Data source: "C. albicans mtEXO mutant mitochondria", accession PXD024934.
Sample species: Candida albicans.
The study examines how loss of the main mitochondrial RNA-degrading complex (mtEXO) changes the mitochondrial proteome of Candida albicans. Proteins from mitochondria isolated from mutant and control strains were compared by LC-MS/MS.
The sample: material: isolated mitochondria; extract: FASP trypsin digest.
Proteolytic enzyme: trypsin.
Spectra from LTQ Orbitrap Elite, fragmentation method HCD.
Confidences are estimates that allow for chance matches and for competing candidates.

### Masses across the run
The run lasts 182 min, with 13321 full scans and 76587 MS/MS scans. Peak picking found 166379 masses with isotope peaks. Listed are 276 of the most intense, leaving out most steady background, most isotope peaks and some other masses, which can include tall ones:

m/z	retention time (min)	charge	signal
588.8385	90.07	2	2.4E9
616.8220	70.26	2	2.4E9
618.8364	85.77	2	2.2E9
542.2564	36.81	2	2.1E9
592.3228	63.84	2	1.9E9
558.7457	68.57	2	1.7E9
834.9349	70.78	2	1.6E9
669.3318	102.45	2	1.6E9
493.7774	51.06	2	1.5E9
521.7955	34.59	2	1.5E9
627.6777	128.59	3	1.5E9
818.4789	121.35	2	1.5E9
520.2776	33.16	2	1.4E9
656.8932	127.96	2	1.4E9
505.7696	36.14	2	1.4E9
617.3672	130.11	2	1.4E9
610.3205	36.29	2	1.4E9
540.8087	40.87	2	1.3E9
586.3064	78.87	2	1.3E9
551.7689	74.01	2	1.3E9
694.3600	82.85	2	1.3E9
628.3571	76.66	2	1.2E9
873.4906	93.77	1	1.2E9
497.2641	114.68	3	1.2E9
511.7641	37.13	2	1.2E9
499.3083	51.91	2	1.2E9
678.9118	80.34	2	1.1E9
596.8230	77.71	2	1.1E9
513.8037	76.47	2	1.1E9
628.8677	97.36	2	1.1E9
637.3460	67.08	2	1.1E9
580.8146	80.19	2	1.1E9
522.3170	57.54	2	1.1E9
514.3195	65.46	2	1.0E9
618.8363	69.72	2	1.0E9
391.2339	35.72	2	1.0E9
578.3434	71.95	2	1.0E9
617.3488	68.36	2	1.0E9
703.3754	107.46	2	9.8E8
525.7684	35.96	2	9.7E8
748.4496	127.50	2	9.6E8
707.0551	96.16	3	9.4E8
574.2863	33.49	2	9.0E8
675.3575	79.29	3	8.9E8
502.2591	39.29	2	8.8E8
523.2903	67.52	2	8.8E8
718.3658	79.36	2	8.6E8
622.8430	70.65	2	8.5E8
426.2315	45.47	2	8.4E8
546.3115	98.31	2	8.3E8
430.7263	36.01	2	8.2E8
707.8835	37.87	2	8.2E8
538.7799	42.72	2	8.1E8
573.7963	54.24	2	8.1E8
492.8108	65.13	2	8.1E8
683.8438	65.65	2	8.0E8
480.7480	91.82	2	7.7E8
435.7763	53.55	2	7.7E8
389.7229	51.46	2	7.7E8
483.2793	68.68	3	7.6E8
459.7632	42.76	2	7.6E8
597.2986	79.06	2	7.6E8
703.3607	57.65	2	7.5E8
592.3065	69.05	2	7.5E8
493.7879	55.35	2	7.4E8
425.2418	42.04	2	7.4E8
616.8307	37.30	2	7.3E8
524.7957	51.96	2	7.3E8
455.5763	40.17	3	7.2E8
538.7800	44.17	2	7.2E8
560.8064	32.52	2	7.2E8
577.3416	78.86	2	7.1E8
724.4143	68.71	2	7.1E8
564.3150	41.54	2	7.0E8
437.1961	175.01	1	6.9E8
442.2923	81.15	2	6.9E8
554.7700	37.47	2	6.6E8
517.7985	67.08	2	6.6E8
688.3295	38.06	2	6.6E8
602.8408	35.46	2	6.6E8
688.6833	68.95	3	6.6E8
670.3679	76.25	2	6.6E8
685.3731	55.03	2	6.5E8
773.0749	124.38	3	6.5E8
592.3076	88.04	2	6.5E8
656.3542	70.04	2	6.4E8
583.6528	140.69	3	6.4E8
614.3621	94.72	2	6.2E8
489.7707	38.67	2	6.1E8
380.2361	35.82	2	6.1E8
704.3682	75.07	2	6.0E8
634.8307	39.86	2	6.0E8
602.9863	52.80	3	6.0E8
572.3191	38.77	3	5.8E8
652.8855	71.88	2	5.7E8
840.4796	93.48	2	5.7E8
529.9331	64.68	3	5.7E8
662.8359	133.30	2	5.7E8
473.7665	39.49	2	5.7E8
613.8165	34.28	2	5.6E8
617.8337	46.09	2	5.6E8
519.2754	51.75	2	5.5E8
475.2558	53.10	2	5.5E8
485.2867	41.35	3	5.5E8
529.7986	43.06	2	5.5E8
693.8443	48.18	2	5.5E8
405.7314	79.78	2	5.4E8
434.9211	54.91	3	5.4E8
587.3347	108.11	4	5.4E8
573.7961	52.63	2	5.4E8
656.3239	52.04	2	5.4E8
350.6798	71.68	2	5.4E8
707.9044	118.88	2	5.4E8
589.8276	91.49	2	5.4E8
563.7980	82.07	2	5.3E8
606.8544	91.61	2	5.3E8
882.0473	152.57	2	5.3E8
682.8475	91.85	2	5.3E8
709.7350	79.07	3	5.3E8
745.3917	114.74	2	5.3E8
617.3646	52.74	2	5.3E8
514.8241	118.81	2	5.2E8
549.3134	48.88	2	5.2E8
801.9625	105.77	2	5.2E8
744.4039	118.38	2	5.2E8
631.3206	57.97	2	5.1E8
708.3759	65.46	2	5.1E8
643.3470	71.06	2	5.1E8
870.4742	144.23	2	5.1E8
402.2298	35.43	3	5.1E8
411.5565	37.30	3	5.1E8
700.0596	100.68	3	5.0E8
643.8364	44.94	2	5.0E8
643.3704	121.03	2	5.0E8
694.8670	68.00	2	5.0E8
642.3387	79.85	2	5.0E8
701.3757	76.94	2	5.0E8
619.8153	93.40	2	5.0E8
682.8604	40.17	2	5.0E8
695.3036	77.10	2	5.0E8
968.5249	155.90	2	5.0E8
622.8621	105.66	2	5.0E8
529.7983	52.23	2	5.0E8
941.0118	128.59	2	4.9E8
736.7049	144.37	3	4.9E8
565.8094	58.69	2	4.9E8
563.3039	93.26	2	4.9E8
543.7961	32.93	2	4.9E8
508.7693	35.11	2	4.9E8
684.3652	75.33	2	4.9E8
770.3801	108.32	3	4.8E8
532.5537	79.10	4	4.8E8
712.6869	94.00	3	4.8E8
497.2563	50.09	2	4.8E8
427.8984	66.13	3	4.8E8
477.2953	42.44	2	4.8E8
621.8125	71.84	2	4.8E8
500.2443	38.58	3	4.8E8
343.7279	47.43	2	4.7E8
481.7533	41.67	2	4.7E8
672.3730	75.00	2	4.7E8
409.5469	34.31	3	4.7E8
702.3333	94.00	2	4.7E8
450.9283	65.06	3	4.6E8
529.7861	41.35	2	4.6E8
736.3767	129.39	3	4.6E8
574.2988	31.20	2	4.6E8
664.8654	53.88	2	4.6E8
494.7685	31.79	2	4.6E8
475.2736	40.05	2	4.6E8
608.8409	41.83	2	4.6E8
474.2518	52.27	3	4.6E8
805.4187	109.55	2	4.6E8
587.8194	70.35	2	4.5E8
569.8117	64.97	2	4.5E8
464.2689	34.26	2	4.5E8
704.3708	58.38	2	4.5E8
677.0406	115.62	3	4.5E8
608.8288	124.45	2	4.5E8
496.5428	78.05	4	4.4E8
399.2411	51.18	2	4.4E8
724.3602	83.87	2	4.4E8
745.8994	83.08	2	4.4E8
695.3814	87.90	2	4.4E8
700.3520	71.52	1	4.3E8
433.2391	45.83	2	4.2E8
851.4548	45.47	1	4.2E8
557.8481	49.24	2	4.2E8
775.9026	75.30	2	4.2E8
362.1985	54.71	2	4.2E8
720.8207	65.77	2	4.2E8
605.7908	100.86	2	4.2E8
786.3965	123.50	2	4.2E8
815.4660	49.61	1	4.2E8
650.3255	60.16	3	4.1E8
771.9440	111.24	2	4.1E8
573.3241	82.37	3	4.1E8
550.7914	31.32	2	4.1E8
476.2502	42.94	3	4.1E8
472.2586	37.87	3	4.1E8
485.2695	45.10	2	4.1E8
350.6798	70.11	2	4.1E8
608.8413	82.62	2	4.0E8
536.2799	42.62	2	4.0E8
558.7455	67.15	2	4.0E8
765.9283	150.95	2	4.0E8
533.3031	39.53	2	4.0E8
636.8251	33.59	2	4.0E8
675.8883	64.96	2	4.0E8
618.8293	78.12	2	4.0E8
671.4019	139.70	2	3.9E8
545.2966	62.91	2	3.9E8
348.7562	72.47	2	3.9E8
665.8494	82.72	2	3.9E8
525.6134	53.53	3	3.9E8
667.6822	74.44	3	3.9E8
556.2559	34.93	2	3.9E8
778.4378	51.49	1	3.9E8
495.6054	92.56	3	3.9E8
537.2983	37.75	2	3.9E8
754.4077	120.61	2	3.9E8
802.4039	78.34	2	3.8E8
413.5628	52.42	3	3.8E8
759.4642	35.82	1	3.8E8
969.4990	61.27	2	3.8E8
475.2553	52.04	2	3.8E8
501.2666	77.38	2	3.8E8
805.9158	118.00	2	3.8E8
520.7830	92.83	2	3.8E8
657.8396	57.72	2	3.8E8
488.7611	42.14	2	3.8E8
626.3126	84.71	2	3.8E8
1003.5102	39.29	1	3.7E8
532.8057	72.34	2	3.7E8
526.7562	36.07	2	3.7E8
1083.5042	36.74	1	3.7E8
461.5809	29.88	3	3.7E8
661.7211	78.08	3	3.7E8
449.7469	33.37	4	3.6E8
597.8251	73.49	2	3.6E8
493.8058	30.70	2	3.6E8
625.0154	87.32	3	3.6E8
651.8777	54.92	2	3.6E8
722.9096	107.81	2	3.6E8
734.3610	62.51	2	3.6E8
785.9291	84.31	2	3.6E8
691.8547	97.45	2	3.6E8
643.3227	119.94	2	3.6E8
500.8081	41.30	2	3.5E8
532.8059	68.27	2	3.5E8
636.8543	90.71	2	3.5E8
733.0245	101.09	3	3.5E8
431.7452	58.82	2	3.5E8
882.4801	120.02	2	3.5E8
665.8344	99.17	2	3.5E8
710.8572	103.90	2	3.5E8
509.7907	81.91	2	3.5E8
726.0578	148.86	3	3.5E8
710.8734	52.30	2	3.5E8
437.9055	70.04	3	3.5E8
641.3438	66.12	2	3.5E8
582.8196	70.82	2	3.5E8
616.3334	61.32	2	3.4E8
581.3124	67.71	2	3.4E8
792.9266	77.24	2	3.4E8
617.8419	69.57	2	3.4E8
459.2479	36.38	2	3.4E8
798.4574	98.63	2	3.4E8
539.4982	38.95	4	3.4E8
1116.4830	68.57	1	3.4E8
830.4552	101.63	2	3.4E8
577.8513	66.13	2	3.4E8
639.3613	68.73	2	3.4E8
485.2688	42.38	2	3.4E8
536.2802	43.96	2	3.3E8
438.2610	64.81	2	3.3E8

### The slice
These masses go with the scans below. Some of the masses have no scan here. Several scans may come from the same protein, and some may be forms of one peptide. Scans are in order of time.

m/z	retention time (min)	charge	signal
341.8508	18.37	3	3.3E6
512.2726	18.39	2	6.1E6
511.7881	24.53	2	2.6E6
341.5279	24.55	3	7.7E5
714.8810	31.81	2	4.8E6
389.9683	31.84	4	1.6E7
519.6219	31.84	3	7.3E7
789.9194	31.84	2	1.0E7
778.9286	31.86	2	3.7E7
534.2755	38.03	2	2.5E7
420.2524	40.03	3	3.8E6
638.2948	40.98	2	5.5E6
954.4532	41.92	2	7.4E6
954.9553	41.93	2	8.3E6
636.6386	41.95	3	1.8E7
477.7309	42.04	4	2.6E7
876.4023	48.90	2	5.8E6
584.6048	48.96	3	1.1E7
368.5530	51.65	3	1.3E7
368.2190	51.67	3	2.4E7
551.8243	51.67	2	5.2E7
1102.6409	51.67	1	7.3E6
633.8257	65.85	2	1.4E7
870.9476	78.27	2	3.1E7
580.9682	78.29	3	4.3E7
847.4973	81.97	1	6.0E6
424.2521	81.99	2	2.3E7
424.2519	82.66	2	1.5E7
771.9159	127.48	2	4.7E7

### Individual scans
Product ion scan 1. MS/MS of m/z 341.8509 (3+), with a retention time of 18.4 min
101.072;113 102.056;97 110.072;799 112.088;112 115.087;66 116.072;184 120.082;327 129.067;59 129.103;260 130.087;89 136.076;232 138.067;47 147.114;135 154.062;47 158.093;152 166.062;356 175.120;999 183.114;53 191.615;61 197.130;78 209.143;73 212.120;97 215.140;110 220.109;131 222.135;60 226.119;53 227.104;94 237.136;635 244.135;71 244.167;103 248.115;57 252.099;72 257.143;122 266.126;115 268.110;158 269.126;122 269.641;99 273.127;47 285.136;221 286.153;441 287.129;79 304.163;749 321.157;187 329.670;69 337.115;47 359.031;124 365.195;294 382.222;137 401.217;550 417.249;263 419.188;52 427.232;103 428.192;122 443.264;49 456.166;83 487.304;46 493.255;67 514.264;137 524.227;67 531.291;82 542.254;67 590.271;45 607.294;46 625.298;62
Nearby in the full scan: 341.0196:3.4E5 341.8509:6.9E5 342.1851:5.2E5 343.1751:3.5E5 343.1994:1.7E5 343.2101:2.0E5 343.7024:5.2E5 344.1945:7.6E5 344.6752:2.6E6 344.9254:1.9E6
Likeliest peptide: VHQQNLER
Estimated probability: 99%
From: Mitochondrial 37S ribosomal protein PET123 (CAALFM_C600550WA, Q59NG6)
Annotation:
175.120	y1+
304.163	y2+
417.249	y3+
531.291	y4+
237.136	b2+
365.195	b3+
493.255	b4+
607.294	b5+
158.093	y1-NH3+
286.153	y2-H2O+
514.264	y4-NH3+
257.143	y4-H2O++
590.271	b5-NH3+
209.143	a2+
266.126	internal HQ
101.072	Q immonium
102.056	E immonium
110.072	H immonium
112.088	R-NH3 immonium

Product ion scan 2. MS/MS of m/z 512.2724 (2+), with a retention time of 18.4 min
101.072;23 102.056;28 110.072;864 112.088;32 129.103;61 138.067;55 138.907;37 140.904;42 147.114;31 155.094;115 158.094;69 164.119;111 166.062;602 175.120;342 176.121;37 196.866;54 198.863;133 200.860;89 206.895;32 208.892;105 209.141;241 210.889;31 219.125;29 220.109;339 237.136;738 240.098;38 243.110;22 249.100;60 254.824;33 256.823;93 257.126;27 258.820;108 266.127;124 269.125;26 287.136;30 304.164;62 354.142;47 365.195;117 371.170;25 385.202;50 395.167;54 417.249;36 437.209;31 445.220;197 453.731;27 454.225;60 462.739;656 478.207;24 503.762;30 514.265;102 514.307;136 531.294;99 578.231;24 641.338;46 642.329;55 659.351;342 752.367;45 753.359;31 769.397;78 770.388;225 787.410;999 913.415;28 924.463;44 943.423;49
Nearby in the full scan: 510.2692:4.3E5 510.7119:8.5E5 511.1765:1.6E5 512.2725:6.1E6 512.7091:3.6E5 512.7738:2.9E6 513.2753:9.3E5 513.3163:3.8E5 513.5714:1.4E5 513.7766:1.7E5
The same neutral mass as scan 1, in a different charge state and at about the same time. Shared peaks include that scan's b2+, b3+, y1+, y2+, y3+ and y4+.
Likeliest peptide: VHQQNLER
Estimated probability: 99%
From: Mitochondrial 37S ribosomal protein PET123 (CAALFM_C600550WA, Q59NG6)
Annotation:
175.120	y1+
304.164	y2+
417.249	y3+
531.294	y4+
659.351	y5+
787.410	y6+
924.463	y7+
462.739	y7++
237.136	b2+
365.195	b3+
158.094	y1-NH3+
287.136	y2-NH3+
514.265	y4-NH3+
641.338	y5-H2O+
642.329	y5-NH3+
769.397	y6-H2O+
770.388	y6-NH3+
385.202	y6-H2O++
453.731	y7-H2O++
454.225	y7-NH3++
219.125	b2-H2O+
209.141	a2+
503.762	parent-NH3++
243.110	internal QN
257.126	internal QQ
266.127	internal HQ
371.170	internal QQN
101.072	Q immonium
102.056	E immonium
110.072	H immonium
112.088	R-NH3 immonium
176.121	y1+ iso1

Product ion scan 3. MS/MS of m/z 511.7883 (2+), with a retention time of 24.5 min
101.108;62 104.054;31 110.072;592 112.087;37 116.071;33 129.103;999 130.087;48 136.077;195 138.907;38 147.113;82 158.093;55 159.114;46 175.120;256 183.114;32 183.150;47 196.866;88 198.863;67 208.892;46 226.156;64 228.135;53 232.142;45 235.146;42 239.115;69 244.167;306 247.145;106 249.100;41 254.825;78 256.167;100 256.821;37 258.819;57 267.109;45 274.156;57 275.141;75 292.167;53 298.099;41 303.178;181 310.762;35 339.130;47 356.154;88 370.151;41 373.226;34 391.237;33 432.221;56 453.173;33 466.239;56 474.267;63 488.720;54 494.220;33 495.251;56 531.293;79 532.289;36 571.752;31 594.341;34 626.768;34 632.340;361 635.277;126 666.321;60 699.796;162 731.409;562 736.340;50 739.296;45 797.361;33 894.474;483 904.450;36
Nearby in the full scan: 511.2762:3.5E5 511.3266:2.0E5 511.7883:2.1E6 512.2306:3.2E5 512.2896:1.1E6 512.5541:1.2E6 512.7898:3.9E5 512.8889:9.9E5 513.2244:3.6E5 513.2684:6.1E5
Likeliest peptide: KYVTVEQR
Estimated probability: 99%
From: Mitochondrial 37S ribosomal protein PET123 (CAALFM_C600550WA, Q59NG6)
Annotation:
175.120	y1+
303.178	y2+
432.221	y3+
531.293	y4+
632.340	y5+
731.409	y6+
894.474	y7+
292.167	b2+
391.237	b3+
158.093	y1-NH3+
274.156	b2-H2O+
275.141	b2-NH3+
373.226	b3-H2O+
101.108	a1+
112.087	R-NH3 immonium
136.077	Y immonium

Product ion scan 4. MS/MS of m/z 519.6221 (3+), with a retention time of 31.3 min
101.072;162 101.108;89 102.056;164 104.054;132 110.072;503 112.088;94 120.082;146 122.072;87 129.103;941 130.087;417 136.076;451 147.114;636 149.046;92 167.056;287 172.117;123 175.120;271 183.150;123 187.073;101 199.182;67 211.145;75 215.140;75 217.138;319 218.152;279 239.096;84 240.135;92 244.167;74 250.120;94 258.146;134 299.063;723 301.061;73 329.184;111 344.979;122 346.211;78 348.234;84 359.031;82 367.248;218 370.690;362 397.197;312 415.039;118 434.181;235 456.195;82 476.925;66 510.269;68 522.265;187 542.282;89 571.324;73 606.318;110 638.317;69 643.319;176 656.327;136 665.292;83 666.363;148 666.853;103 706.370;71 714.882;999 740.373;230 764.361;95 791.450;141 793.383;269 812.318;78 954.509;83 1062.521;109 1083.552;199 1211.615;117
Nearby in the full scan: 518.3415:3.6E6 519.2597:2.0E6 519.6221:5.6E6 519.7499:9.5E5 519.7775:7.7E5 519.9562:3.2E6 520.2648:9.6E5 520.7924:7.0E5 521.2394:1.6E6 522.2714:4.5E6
Likeliest peptide: KPIRPPTEYEQAK
Estimated probability: 99%
From: Mitochondrial 37S ribosomal protein PET123 (CAALFM_C600550WA, Q59NG6)
Annotation:
147.114	y1+
218.152	y2+
346.211	y3+
638.317	y5+
1062.521	y9+
666.363	y11++
714.882	y12++
476.925	y12+++
129.103	y1-H2O+
130.087	y1-NH3+
329.184	y3-NH3+
706.370	y12-NH3++
101.108	a1+
367.248	internal PIR
101.072	Q immonium
102.056	E immonium
112.088	R-NH3 immonium
136.076	Y immonium

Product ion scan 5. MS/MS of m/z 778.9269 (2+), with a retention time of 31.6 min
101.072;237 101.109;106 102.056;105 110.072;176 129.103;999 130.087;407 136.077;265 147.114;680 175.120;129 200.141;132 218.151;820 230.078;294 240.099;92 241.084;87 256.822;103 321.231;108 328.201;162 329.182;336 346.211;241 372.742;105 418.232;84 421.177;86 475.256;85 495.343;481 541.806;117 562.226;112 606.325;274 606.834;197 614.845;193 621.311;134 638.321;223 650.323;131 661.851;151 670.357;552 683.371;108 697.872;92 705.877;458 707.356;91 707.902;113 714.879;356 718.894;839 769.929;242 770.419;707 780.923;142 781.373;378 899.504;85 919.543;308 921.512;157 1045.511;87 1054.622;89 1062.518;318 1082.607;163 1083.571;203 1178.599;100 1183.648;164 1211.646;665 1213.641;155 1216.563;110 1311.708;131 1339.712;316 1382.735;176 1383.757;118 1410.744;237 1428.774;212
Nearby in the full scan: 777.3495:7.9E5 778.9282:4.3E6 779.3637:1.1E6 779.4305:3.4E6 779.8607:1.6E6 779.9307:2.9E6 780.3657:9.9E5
Same neutral mass as scan 4, in a different charge state and at about the same time. The peaks in common include scan 4's y1+, y2+, y3+, y5+, y9+ and y12++.
Likeliest peptide: KPIRPPTEYEQAK
Estimated probability: 99%
From: Mitochondrial 37S ribosomal protein PET123 (CAALFM_C600550WA, Q59NG6)
Annotation:
147.114	y1+
218.151	y2+
346.211	y3+
475.256	y4+
638.321	y5+
1062.518	y9+
1428.774	y12+
714.879	y12++
495.343	b4+
919.543	b8+
1082.607	b9+
541.806	b9++
1211.646	b10+
606.325	b10++
1339.712	b11+
670.357	b11++
1410.744	b12+
705.877	b12++
129.103	y1-H2O+
130.087	y1-NH3+
200.141	y2-H2O+
328.201	y3-H2O+
329.182	y3-NH3+
321.231	b3-H2O+
661.851	b11-NH3++
101.109	a1+
1183.648	a10+
1311.708	a11+
769.929	parent-H2O++
770.419	parent-NH3++
421.177	internal YEQ
101.072	Q immonium
102.056	E immonium
136.077	Y immonium

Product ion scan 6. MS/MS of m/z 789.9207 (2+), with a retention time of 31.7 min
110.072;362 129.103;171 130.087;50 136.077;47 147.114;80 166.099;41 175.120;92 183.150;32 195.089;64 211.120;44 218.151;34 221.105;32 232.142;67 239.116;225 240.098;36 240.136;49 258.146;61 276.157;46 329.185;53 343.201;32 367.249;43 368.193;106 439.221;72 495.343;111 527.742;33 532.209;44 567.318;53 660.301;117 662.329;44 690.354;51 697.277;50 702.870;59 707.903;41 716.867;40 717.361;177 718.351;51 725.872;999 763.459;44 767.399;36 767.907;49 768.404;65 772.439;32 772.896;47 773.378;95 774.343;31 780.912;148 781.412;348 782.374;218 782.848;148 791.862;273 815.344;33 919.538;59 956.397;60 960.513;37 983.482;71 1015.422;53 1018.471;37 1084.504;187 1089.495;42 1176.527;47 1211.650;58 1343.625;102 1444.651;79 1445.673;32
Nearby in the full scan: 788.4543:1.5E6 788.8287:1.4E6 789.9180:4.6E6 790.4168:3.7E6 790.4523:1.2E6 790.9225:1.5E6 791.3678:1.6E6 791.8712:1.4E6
Likeliest peptide: no confident match

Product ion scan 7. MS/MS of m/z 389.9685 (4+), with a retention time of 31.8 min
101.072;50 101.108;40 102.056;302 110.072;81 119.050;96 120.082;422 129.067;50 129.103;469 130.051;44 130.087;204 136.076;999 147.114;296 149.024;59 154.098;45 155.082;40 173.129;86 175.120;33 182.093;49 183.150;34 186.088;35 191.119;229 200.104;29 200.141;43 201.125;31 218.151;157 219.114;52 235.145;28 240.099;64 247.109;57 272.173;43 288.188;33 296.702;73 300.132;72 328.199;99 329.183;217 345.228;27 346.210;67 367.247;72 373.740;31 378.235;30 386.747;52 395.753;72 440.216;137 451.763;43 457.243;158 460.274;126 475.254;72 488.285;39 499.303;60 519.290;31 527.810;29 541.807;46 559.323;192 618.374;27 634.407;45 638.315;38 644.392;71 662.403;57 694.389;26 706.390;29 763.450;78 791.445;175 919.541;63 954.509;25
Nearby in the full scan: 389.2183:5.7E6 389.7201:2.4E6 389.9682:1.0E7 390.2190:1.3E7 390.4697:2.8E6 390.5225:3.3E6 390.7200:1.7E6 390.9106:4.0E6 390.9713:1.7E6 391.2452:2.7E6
The same neutral mass as scan 4, in a different charge state and at about the same time. Shared peaks include scan 4's y1+, y2+, y3+ and y5+.
Likeliest peptide: KPIRPPTEYEQAK
Estimated probability: 99%
From: Mitochondrial 37S ribosomal protein PET123 (CAALFM_C600550WA, Q59NG6)
Annotation:
147.114	y1+
218.151	y2+
346.210	y3+
475.254	y4+
638.315	y5+
296.702	b5++
345.228	b6++
395.753	b7++
919.541	b8+
460.274	b8++
541.807	b9++
129.103	y1-H2O+
130.087	y1-NH3+
200.141	y2-H2O+
201.125	y2-NH3+
328.199	y3-H2O+
329.183	y3-NH3+
457.243	y4-H2O+
288.188	b5-NH3++
386.747	b7-H2O++
451.763	b8-NH3++
101.108	a1+
200.104	internal QA
367.247	internal PIR
662.403	internal PIRPPT
101.072	Q immonium
102.056	E immonium
136.076	Y immonium

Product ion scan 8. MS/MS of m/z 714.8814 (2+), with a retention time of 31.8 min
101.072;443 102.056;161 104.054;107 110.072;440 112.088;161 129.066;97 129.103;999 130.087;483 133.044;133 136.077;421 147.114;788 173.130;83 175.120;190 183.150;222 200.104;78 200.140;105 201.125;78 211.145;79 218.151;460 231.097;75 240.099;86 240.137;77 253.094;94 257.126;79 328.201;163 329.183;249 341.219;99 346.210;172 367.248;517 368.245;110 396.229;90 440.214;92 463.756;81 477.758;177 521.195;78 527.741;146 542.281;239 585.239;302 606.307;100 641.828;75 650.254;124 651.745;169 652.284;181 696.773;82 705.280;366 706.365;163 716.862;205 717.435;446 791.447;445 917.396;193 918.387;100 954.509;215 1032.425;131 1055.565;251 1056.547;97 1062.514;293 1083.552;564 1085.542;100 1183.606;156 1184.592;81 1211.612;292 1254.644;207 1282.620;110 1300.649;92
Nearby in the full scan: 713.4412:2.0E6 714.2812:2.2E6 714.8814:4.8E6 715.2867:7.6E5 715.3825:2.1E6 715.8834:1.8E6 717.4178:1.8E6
Against scan 5, the neutral mass is about 128.09 Da lighter. Recurring here: that scan's y1+, y2+, y3+ and y9+. Moved by the same mass, divided by the ion's charge: that scan's b4+ to 367.248 (b3+ here), b8+ to 791.447 (b7+ here), b9+ to 954.509 (b8+ here), b9++ to 477.758 (b8++ here), b10+ to 1083.552 (b9+ here).
Likeliest peptide: PIRPPTEYEQAK
Estimated probability: 99%
From: Mitochondrial 37S ribosomal protein PET123 (CAALFM_C600550WA, Q59NG6)
Annotation:
147.114	y1+
218.151	y2+
346.210	y3+
1062.514	y9+
211.145	b2+
367.248	b3+
791.447	b7+
396.229	b7++
954.509	b8+
477.758	b8++
1083.552	b9+
542.281	b9++
1211.612	b10+
606.307	b10++
641.828	b11++
129.103	y1-H2O+
130.087	y1-NH3+
200.140	y2-H2O+
201.125	y2-NH3+
328.201	y3-H2O+
329.183	y3-NH3+
183.150	a2+
706.365	parent-NH3++
200.104	internal QA
231.097	internal TE
101.072	Q immonium
102.056	E immonium
112.088	R-NH3 immonium
136.077	Y immonium

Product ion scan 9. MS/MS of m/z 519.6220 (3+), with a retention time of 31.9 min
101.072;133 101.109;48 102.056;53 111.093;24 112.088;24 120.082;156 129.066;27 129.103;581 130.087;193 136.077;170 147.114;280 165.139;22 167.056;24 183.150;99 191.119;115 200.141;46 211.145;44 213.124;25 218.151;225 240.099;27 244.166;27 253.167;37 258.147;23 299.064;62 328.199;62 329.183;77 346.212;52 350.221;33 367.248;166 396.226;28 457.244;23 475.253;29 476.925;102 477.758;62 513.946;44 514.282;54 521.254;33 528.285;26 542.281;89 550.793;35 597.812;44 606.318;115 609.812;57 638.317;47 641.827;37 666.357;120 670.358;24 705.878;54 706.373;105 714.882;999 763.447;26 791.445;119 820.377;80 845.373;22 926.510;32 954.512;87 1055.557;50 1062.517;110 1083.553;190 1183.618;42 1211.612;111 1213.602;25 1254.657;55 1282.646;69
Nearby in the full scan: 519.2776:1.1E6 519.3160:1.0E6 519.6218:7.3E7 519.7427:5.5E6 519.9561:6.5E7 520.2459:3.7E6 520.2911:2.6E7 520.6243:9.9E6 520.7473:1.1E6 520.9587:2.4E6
Same precursor as scan 4. Recurring here: scan 4's y1+, y2+, y3+, y5+, y9+, y11++, y12++ and y12+++.
Likeliest peptide: KPIRPPTEYEQAK
Estimated probability: 99%
From: Mitochondrial 37S ribosomal protein PET123 (CAALFM_C600550WA, Q59NG6)
Annotation:
147.114	y1+
218.151	y2+
346.212	y3+
475.253	y4+
638.317	y5+
1062.517	y9+
609.812	y10++
666.357	y11++
714.882	y12++
476.925	y12+++
670.358	b11++
705.878	b12++
129.103	y1-H2O+
130.087	y1-NH3+
200.141	y2-H2O+
328.199	y3-H2O+
329.183	y3-NH3+
457.244	y4-H2O+
706.373	y12-NH3++
597.812	b10-NH3++
101.109	a1+
513.946	parent-NH3+++
183.150	internal PI-CO
211.145	internal PI
367.248	internal PIR
101.072	Q immonium
102.056	E immonium
112.088	R-NH3 immonium
136.077	Y immonium
514.282	parent-NH3+++ iso1

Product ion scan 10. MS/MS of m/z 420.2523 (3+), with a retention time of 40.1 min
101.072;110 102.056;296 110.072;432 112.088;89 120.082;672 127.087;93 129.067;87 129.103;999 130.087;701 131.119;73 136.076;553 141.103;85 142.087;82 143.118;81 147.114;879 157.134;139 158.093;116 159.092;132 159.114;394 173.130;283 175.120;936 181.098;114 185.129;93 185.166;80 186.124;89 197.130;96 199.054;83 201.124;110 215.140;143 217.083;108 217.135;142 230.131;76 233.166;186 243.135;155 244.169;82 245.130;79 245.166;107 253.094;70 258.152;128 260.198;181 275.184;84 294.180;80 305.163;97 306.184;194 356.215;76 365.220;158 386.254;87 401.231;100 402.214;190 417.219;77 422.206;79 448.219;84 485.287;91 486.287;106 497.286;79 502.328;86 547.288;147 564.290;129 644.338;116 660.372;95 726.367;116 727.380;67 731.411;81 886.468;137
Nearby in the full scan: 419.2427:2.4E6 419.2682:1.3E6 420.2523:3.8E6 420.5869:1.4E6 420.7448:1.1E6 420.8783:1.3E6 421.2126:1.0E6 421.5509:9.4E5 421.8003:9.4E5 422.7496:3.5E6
Likeliest peptide: RTKEEIELLK
Estimated probability: 99%
From: Mitochondrial 37S ribosomal protein PET123 (CAALFM_C600550WA, Q59NG6)
Annotation:
147.114	y1+
260.198	y2+
502.328	y4+
386.254	b3+
258.152	b4++
644.338	b5+
886.468	b7+
129.103	y1-H2O+
130.087	y1-NH3+
497.286	b4-H2O+
102.056	E immonium
112.088	R-NH3 immonium

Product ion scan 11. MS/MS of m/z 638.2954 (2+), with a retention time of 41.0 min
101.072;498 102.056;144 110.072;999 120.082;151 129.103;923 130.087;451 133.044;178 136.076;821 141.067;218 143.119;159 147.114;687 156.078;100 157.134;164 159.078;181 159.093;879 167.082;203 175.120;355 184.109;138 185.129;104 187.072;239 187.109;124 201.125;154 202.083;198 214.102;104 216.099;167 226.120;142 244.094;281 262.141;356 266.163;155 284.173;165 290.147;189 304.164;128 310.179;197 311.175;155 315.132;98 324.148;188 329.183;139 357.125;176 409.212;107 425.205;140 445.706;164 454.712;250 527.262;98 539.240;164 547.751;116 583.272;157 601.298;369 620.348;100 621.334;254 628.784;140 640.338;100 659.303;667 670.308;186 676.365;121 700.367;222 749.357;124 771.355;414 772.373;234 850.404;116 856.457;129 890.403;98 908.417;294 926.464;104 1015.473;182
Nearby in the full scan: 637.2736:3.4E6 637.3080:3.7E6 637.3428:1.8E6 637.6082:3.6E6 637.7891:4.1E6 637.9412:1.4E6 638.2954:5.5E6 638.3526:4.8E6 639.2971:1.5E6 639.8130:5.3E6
Likeliest peptide: QMNELPEEER as its M+1 isotope
Estimated probability: 80%
Not ruled out: something else [20%]
From: Mitochondrial 37S ribosomal protein PET123 (CAALFM_C600550WA, Q59NG6), if the peptide is right
Annotation:
175.120	y1+
304.164	y2+
659.303	y5+
1015.473	y8+
357.125	b3-NH3+
101.072	a1+
628.784	parent-H2O++
102.056	E immonium

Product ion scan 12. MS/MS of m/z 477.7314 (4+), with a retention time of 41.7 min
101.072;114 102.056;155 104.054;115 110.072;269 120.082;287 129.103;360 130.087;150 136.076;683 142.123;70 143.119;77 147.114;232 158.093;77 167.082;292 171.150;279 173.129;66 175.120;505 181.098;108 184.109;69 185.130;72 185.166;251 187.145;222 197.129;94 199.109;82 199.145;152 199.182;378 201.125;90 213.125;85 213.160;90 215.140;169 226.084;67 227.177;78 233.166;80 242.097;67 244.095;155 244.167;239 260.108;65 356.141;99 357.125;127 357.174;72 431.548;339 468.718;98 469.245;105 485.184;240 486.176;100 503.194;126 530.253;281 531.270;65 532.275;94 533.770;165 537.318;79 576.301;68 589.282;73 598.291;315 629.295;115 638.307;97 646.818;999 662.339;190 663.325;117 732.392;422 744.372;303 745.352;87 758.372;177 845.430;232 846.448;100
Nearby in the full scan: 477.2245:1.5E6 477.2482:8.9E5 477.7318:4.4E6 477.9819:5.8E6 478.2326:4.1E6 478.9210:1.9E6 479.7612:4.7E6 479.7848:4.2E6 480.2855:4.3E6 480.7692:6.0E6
Likeliest peptide: QMNELPEEERDAYKR
Estimated probability: 99%
From: Mitochondrial 37S ribosomal protein PET123 (CAALFM_C600550WA, Q59NG6)
Annotation:
175.120	y1+
537.318	y4+
469.245	y7++
533.770	y8++
598.291	y9++
646.818	y10++
431.548	y10+++
260.108	b2+
503.194	b4+
158.093	y1-NH3+
589.282	y9-H2O++
638.307	y10-NH3++
242.097	b2-H2O+
356.141	b3-H2O+
357.125	b3-NH3+
485.184	b4-H2O+
101.072	a1+
102.056	E immonium
104.054	M immonium
136.076	Y immonium

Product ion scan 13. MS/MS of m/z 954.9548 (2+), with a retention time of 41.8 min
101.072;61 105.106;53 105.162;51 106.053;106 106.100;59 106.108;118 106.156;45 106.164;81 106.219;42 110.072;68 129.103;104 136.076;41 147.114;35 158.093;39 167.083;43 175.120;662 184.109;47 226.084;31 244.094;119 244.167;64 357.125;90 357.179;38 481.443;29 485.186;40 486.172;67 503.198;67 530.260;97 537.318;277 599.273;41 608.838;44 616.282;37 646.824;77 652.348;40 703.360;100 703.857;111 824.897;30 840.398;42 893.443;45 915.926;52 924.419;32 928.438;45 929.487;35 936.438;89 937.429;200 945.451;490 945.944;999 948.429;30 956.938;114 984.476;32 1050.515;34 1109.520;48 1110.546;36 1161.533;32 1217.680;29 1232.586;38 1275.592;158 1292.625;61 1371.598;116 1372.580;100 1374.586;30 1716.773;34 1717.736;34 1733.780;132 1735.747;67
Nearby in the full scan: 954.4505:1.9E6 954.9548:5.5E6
Likeliest peptide: QMNELPEEERDAYKR as its M+1 isotope
Estimated probability: 85%
Not ruled out: something else [15%]
From: Mitochondrial 37S ribosomal protein PET123 (CAALFM_C600550WA, Q59NG6)
Annotation:
175.120	y1+
537.318	y4+
652.348	y5+
1292.625	y10+
646.824	y10++
703.360	y11++
824.897	y13++
503.198	b4+
616.282	b5+
1371.598	b11+
1733.780	b14+
158.093	y1-NH3+
1275.592	y10-NH3+
357.125	b3-NH3+
485.186	b4-H2O+
486.172	b4-NH3+
1716.773	b14-NH3+
101.072	a1+
945.451	parent-H2O++
945.944	parent-NH3++
226.084	internal NE-H2O
244.094	internal NE
357.179	internal NEL
136.076	Y immonium
703.857	y11++ iso1

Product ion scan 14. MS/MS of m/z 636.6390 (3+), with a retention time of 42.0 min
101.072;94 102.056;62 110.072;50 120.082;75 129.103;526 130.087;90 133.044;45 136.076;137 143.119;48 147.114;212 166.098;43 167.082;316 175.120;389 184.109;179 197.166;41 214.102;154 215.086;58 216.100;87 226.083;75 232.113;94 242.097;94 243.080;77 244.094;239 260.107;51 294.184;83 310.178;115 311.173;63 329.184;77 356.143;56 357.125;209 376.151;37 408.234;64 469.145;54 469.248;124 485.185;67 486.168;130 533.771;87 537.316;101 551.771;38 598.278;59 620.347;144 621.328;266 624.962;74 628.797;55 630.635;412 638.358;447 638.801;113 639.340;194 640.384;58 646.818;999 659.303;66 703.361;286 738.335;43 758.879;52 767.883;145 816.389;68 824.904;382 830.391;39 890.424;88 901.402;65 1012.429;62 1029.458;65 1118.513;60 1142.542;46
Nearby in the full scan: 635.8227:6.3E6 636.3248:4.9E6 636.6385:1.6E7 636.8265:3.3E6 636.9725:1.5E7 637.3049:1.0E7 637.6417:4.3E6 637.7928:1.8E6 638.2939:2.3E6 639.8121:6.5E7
Same neutral mass as scan 12, at another charge and at about the same time. Shared peaks include scan 12's b2+, y1+, y4+, y7++, y8++ and y10++.
Likeliest peptide: QMNELPEEERDAYKR
Estimated probability: 99%
From: Mitochondrial 37S ribosomal protein PET123 (CAALFM_C600550WA, Q59NG6)
Annotation:
175.120	y1+
537.316	y4+
469.248	y7++
533.771	y8++
646.818	y10++
703.361	y11++
767.883	y12++
824.904	y13++
890.424	y14++
260.107	b2+
758.879	y12-H2O++
816.389	y13-NH3++
242.097	b2-H2O+
243.080	b2-NH3+
356.143	b3-H2O+
357.125	b3-NH3+
485.185	b4-H2O+
486.168	b4-NH3+
101.072	a1+
232.113	a2+
630.635	parent-H2O+++
216.100	internal NE-CO
226.083	internal NE-H2O
244.094	internal NE
102.056	E immonium
136.076	Y immonium
Looks chimeric with: KIQYGEEEFK (2+), giving y1+ 147.114, y2+ 294.184, y6+ 738.335, y7+ 901.402, y8+ 1029.458, y9+ 1142.542

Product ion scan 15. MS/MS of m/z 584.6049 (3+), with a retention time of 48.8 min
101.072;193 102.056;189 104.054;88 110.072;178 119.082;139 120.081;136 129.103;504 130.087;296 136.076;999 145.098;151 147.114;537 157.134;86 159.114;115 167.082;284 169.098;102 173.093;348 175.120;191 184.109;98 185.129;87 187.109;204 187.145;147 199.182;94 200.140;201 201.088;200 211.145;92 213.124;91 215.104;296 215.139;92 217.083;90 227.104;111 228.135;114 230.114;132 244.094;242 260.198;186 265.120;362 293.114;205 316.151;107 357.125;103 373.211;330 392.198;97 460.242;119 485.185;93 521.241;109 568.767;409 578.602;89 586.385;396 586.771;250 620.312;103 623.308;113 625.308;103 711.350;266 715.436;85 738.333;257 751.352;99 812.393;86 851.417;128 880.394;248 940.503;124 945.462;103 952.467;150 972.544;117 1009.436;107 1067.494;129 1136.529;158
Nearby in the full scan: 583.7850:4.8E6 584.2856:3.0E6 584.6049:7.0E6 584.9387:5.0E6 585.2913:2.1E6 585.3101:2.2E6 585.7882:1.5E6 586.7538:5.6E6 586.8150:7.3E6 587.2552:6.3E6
Likeliest peptide: QMNELPEEERDAYK
Estimated probability: 60%
Not ruled out: something else [40%]
From: Mitochondrial 37S ribosomal protein PET123 (CAALFM_C600550WA, Q59NG6), if the peptide is right
Annotation:
147.114	y1+
1136.529	y9+
568.767	y9++
625.308	y10++
129.103	y1-H2O+
130.087	y1-NH3+
738.333	y12-NH3++
357.125	b3-NH3+
485.185	b4-H2O+
101.072	a1+
578.602	parent-H2O+++
102.056	E immonium
104.054	M immonium
136.076	Y immonium
Looks chimeric with: VDTLDYSPEK (2+), giving b2+ 215.104, b3+ 316.151, y3+ 373.211, y4+ 460.242, y5+ 623.308, y7+ 851.417, y8+ 952.467, y9+ 1067.494

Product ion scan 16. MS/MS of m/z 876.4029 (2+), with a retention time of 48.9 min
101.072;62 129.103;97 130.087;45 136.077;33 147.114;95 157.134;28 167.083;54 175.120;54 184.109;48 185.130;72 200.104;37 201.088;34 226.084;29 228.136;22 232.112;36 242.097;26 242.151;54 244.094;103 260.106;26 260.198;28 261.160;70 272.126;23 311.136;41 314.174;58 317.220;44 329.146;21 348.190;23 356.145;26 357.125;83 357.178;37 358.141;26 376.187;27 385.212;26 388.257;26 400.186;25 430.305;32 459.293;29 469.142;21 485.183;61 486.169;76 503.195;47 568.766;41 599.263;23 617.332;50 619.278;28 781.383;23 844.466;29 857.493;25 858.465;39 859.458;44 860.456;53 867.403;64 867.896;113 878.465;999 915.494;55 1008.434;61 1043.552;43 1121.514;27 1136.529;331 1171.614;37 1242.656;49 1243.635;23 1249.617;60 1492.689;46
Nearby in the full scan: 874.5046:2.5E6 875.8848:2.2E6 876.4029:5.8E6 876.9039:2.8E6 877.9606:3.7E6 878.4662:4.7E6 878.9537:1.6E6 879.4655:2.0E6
Against scan 12, this peptide measures about 156.11 Da lighter. The peaks in common include scan 12's b2+ and b4+. Shifted by that mass, divided by the ion's charge: scan 12's y10++ to 568.766 (y9++ here).
Likeliest peptide: QMNELPEEERDAYK
Estimated probability: 90%
From: Mitochondrial 37S ribosomal protein PET123 (CAALFM_C600550WA, Q59NG6)
Annotation:
147.114	y1+
781.383	y6+
1136.529	y9+
568.766	y9++
1249.617	y10+
1492.689	y12+
260.106	b2+
503.195	b4+
129.103	y1-H2O+
130.087	y1-NH3+
242.097	b2-H2O+
356.145	b3-H2O+
357.125	b3-NH3+
485.183	b4-H2O+
486.169	b4-NH3+
101.072	a1+
232.112	a2+
867.403	parent-H2O++
867.896	parent-NH3++
357.178	internal NEL
136.077	Y immonium

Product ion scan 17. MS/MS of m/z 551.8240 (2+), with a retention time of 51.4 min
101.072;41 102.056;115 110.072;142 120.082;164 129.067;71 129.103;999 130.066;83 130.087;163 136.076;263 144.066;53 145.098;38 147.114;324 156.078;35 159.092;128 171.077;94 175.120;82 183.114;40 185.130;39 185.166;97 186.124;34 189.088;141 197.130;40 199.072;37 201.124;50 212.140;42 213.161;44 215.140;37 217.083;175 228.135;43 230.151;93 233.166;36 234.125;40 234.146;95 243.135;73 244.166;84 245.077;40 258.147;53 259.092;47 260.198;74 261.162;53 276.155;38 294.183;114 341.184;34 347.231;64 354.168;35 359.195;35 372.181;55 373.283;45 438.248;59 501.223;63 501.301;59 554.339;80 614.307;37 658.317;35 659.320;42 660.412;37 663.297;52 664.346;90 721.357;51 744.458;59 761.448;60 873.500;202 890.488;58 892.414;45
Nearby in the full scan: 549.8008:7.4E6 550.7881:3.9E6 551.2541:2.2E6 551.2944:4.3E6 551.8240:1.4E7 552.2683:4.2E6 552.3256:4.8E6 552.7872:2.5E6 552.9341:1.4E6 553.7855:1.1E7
Against scan 10, the neutral mass is about 156.10 Da lighter. The peaks in common include scan 10's y1+ and y2+. Moved by the same mass: that scan's b3+ to 230.151 (b2+ here).
Likeliest peptide: TKEEIELLK
Estimated probability: 99%
From: Mitochondrial 37S ribosomal protein PET123 (CAALFM_C600550WA, Q59NG6)
Annotation:
147.114	y1+
260.198	y2+
373.283	y3+
744.458	y6+
873.500	y7+
501.301	y8++
230.151	b2+
359.195	b3+
129.103	y1-H2O+
130.087	y1-NH3+
212.140	b2-H2O+
341.184	b3-H2O+
102.056	E immonium

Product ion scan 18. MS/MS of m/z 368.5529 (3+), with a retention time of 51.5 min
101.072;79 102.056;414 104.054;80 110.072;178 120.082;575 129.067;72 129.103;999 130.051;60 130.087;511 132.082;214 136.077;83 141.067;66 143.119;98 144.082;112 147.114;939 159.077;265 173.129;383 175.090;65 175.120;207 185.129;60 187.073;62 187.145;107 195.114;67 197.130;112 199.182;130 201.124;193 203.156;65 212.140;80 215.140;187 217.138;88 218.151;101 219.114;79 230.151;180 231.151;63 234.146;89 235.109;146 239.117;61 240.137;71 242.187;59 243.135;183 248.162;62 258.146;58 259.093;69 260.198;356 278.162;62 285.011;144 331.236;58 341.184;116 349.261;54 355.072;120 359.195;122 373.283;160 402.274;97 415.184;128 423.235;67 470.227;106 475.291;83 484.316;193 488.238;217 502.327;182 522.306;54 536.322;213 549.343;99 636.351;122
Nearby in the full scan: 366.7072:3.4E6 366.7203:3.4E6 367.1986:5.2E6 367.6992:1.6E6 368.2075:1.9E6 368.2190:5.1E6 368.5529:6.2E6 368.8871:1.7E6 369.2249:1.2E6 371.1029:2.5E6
Likeliest peptide: TKEEIELLK as its M+1 isotope
Estimated probability: 99%
From: Mitochondrial 37S ribosomal protein PET123 (CAALFM_C600550WA, Q59NG6)
Annotation:
147.114	y1+
260.198	y2+
373.283	y3+
187.145	y3++
502.327	y4+
230.151	b2+
359.195	b3+
488.238	b4+
129.103	y1-H2O+
130.087	y1-NH3+
242.187	y2-H2O+
484.316	y4-H2O+
212.140	b2-H2O+
341.184	b3-H2O+
470.227	b4-H2O+
102.056	E immonium

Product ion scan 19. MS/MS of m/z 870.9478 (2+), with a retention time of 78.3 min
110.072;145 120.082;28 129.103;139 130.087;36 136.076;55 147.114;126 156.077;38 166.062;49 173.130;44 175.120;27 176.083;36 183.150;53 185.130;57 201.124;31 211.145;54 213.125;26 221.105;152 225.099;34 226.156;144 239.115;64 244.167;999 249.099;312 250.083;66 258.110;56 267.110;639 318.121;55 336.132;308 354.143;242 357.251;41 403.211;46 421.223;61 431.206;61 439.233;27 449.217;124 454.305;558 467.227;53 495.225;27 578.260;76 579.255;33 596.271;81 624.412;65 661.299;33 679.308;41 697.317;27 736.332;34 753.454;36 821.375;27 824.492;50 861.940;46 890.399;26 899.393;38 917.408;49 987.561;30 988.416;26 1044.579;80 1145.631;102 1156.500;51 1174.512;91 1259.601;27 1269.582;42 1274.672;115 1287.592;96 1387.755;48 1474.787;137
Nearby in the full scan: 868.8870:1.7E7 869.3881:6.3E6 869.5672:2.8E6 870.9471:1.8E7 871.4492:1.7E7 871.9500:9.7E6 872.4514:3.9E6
Likeliest peptide: EHSIETGYAEGIPLPK
Estimated probability: 99%
From: Mitochondrial 37S ribosomal protein PET123 (CAALFM_C600550WA, Q59NG6)
Annotation:
147.114	y1+
244.167	y2+
357.251	y3+
454.305	y4+
624.412	y6+
753.454	y7+
824.492	y8+
987.561	y9+
1044.579	y10+
1145.631	y11+
1274.672	y12+
1387.755	y13+
1474.787	y14+
267.110	b2+
354.143	b3+
467.227	b4+
596.271	b5+
697.317	b6+
917.408	b8+
1174.512	b11+
1287.592	b12+
129.103	y1-H2O+
130.087	y1-NH3+
226.156	y2-H2O+
249.099	b2-H2O+
336.132	b3-H2O+
449.217	b4-H2O+
578.260	b5-H2O+
679.308	b6-H2O+
736.332	b7-H2O+
899.393	b8-H2O+
1156.500	b11-H2O+
1269.582	b12-H2O+
239.115	a2+
439.233	a4+
1259.601	a12+
861.940	parent-H2O++
173.130	internal SI-CO
183.150	internal IP-CO
201.124	internal SI
211.145	internal IP
225.099	internal HS
258.110	internal AEG
110.072	H immonium
136.076	Y immonium

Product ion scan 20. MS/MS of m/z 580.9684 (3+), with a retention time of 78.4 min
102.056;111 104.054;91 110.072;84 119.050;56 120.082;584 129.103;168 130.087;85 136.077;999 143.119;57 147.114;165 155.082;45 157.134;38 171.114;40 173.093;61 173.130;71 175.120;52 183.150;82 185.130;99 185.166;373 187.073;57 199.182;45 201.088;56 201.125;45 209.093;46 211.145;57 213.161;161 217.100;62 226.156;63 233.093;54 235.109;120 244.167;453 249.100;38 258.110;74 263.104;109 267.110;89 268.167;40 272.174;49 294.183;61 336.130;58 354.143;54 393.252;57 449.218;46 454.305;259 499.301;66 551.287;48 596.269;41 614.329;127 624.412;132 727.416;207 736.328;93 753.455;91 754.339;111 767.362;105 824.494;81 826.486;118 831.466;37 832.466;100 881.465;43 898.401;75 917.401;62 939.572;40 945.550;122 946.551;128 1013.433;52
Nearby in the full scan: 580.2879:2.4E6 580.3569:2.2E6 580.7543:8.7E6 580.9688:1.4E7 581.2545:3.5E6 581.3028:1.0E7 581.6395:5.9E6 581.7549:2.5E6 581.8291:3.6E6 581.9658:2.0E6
Same neutral mass as scan 19, at another charge and at about the same time. The peaks in common include that scan's b5+, b8+, y1+, y2+, y4+, y6+, y7+ and y8+.
Likeliest peptide: EHSIETGYAEGIPLPK
Estimated probability: 99%
From: Mitochondrial 37S ribosomal protein PET123 (CAALFM_C600550WA, Q59NG6)
Annotation:
147.114	y1+
244.167	y2+
454.305	y4+
624.412	y6+
753.455	y7+
824.494	y8+
267.110	b2+
354.143	b3+
596.269	b5+
754.339	b7+
917.401	b8+
129.103	y1-H2O+
130.087	y1-NH3+
226.156	y2-H2O+
249.100	b2-H2O+
336.130	b3-H2O+
449.218	b4-H2O+
736.328	b7-H2O+
102.056	a1+
143.119	internal GI-CO
171.114	internal GI
173.093	internal AE-CO
173.130	internal SI-CO
183.150	internal IP-CO
187.073	internal EG
201.088	internal AE
201.125	internal SI
211.145	internal IP
235.109	internal YA
258.110	internal AEG
268.167	internal GIP
110.072	H immonium
136.077	Y immonium

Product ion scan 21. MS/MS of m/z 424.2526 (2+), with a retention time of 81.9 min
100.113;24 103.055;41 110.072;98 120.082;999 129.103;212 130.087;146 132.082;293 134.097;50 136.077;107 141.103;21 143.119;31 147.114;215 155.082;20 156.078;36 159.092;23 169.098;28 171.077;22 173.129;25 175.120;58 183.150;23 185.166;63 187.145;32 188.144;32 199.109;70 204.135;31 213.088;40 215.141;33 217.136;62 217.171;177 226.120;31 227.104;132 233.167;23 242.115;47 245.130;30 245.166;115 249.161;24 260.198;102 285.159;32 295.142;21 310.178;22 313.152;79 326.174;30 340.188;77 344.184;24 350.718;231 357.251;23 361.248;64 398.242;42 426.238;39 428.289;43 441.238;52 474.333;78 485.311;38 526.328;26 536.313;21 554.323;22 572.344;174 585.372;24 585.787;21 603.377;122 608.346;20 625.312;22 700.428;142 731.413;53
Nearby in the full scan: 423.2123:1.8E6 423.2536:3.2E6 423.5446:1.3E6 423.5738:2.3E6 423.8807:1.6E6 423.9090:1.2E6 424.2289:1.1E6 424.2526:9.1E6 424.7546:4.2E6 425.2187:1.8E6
Likeliest peptide: FPELTLK
Estimated probability: 99%
From: Mitochondrial 37S ribosomal protein PET123 (CAALFM_C600550WA, Q59NG6)
Annotation:
147.114	y1+
260.198	y2+
361.248	y3+
474.333	y4+
603.377	y5+
700.428	y6+
350.718	y6++
245.130	b2+
129.103	y1-H2O+
130.087	y1-NH3+
217.136	a2+
187.145	internal LT-CO
199.109	internal PE-CO
215.141	internal LT
227.104	internal PE
326.174	internal ELT-H2O
340.188	internal PEL
344.184	internal ELT
441.238	internal PELT
554.323	internal PELTL
120.082	F immonium

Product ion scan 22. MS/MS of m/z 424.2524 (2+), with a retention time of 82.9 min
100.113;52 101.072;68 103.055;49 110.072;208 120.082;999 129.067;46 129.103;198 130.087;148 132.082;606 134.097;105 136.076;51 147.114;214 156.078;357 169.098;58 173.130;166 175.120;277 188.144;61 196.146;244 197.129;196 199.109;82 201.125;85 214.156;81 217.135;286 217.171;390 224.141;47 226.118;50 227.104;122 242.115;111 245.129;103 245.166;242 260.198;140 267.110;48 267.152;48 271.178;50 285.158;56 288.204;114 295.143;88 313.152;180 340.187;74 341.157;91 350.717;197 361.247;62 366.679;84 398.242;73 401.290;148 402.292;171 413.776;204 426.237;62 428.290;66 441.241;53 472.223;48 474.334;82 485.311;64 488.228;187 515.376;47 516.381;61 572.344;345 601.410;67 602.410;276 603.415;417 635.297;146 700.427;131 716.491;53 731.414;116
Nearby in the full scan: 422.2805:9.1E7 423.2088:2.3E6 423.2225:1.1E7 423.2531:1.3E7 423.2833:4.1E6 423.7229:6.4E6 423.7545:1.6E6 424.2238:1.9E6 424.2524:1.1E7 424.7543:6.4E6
The same precursor as scan 21. The peaks in common include that scan's b2+, y1+, y2+, y3+, y4+, y6+ and y6++.
Likeliest peptide: FPELTLK
Estimated probability: 99%
From: Mitochondrial 37S ribosomal protein PET123 (CAALFM_C600550WA, Q59NG6)
Annotation:
147.114	y1+
260.198	y2+
361.247	y3+
474.334	y4+
700.427	y6+
350.717	y6++
245.129	b2+
129.103	y1-H2O+
130.087	y1-NH3+
217.135	a2+
340.187	internal PEL
120.082	F immonium

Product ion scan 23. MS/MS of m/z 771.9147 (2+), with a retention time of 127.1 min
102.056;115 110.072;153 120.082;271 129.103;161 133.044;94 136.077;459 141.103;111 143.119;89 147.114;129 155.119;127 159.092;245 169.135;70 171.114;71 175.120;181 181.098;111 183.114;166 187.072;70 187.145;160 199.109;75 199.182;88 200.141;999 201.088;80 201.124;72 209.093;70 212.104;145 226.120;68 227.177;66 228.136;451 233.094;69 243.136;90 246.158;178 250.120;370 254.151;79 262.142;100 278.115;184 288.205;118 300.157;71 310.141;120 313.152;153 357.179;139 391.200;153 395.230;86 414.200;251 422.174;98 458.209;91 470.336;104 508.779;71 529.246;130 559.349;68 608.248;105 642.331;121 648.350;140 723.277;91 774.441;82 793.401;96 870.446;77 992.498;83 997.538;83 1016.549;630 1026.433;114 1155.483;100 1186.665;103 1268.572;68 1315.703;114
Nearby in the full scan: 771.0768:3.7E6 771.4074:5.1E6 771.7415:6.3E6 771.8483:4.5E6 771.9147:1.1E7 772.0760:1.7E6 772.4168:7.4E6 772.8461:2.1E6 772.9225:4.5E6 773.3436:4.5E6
Likeliest peptide: NIEGLPTMQALLDK
Estimated probability: 99%
From: Mitochondrial 37S ribosomal protein PET123 (CAALFM_C600550WA, Q59NG6)
Annotation:
147.114	y1+
262.142	y2+
559.349	y5+
1016.549	y9+
508.779	y9++
1186.665	y11+
1315.703	y12+
228.136	b2+
357.179	b3+
414.200	b4+
129.103	y1-H2O+
200.141	a2+
300.157	internal IEG
458.209	internal PTMQ
529.246	internal PTMQA
642.331	internal PTMQAL
102.056	E immonium

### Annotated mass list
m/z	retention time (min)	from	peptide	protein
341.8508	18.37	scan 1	VHQQNLER	Mitochondrial 37S ribosomal protein PET123 (Q59NG6)
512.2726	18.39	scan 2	VHQQNLER	Mitochondrial 37S ribosomal protein PET123 (Q59NG6)
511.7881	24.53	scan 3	KYVTVEQR	Mitochondrial 37S ribosomal protein PET123 (Q59NG6)
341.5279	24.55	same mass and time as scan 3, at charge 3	KYVTVEQR	Mitochondrial 37S ribosomal protein PET123 (Q59NG6)
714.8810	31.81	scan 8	PIRPPTEYEQAK	Mitochondrial 37S ribosomal protein PET123 (Q59NG6)
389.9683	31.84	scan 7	KPIRPPTEYEQAK	Mitochondrial 37S ribosomal protein PET123 (Q59NG6)
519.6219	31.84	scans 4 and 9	KPIRPPTEYEQAK	Mitochondrial 37S ribosomal protein PET123 (Q59NG6)
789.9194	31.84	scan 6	no label	-
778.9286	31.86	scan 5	KPIRPPTEYEQAK	Mitochondrial 37S ribosomal protein PET123 (Q59NG6)
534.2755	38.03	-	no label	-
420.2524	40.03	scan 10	RTKEEIELLK	Mitochondrial 37S ribosomal protein PET123 (Q59NG6)
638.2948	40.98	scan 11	QMNELPEEER as its M+1 isotope (uncertain)	Mitochondrial 37S ribosomal protein PET123 (Q59NG6), if the peptide is right
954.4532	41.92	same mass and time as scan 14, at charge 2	QMNELPEEERDAYKR	Mitochondrial 37S ribosomal protein PET123 (Q59NG6)
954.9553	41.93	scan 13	QMNELPEEERDAYKR as its M+1 isotope	Mitochondrial 37S ribosomal protein PET123 (Q59NG6)
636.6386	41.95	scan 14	QMNELPEEERDAYKR	Mitochondrial 37S ribosomal protein PET123 (Q59NG6)
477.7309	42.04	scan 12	QMNELPEEERDAYKR	Mitochondrial 37S ribosomal protein PET123 (Q59NG6)
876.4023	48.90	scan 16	QMNELPEEERDAYK	Mitochondrial 37S ribosomal protein PET123 (Q59NG6)
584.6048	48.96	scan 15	QMNELPEEERDAYK (uncertain)	Mitochondrial 37S ribosomal protein PET123 (Q59NG6), if the peptide is right
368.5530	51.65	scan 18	TKEEIELLK as its M+1 isotope	Mitochondrial 37S ribosomal protein PET123 (Q59NG6)
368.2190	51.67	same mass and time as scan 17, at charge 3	TKEEIELLK	Mitochondrial 37S ribosomal protein PET123 (Q59NG6)
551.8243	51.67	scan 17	TKEEIELLK	Mitochondrial 37S ribosomal protein PET123 (Q59NG6)
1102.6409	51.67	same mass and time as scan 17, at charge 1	TKEEIELLK	Mitochondrial 37S ribosomal protein PET123 (Q59NG6)
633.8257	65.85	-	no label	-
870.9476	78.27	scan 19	EHSIETGYAEGIPLPK	Mitochondrial 37S ribosomal protein PET123 (Q59NG6)
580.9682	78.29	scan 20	EHSIETGYAEGIPLPK	Mitochondrial 37S ribosomal protein PET123 (Q59NG6)
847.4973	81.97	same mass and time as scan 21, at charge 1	FPELTLK	Mitochondrial 37S ribosomal protein PET123 (Q59NG6)
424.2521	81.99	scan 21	FPELTLK	Mitochondrial 37S ribosomal protein PET123 (Q59NG6)
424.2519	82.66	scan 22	FPELTLK	Mitochondrial 37S ribosomal protein PET123 (Q59NG6)
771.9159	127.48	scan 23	NIEGLPTMQALLDK	Mitochondrial 37S ribosomal protein PET123 (Q59NG6)

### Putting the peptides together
- Scans 1, 2, 3, 4, 5, 7, 8, 9, 10, 12, 13, 14, 16, 17, 18, 19, 20, 21, 22 and 23: 11 peptides of Mitochondrial 37S ribosomal protein PET123 (CAALFM_C600550WA, Q59NG6). These scans cover residues 24-52, 66-73, 79-100, 129-136, 152-165 and 171-180 of its 301 residues. Scans 11 and 15 may belong here too.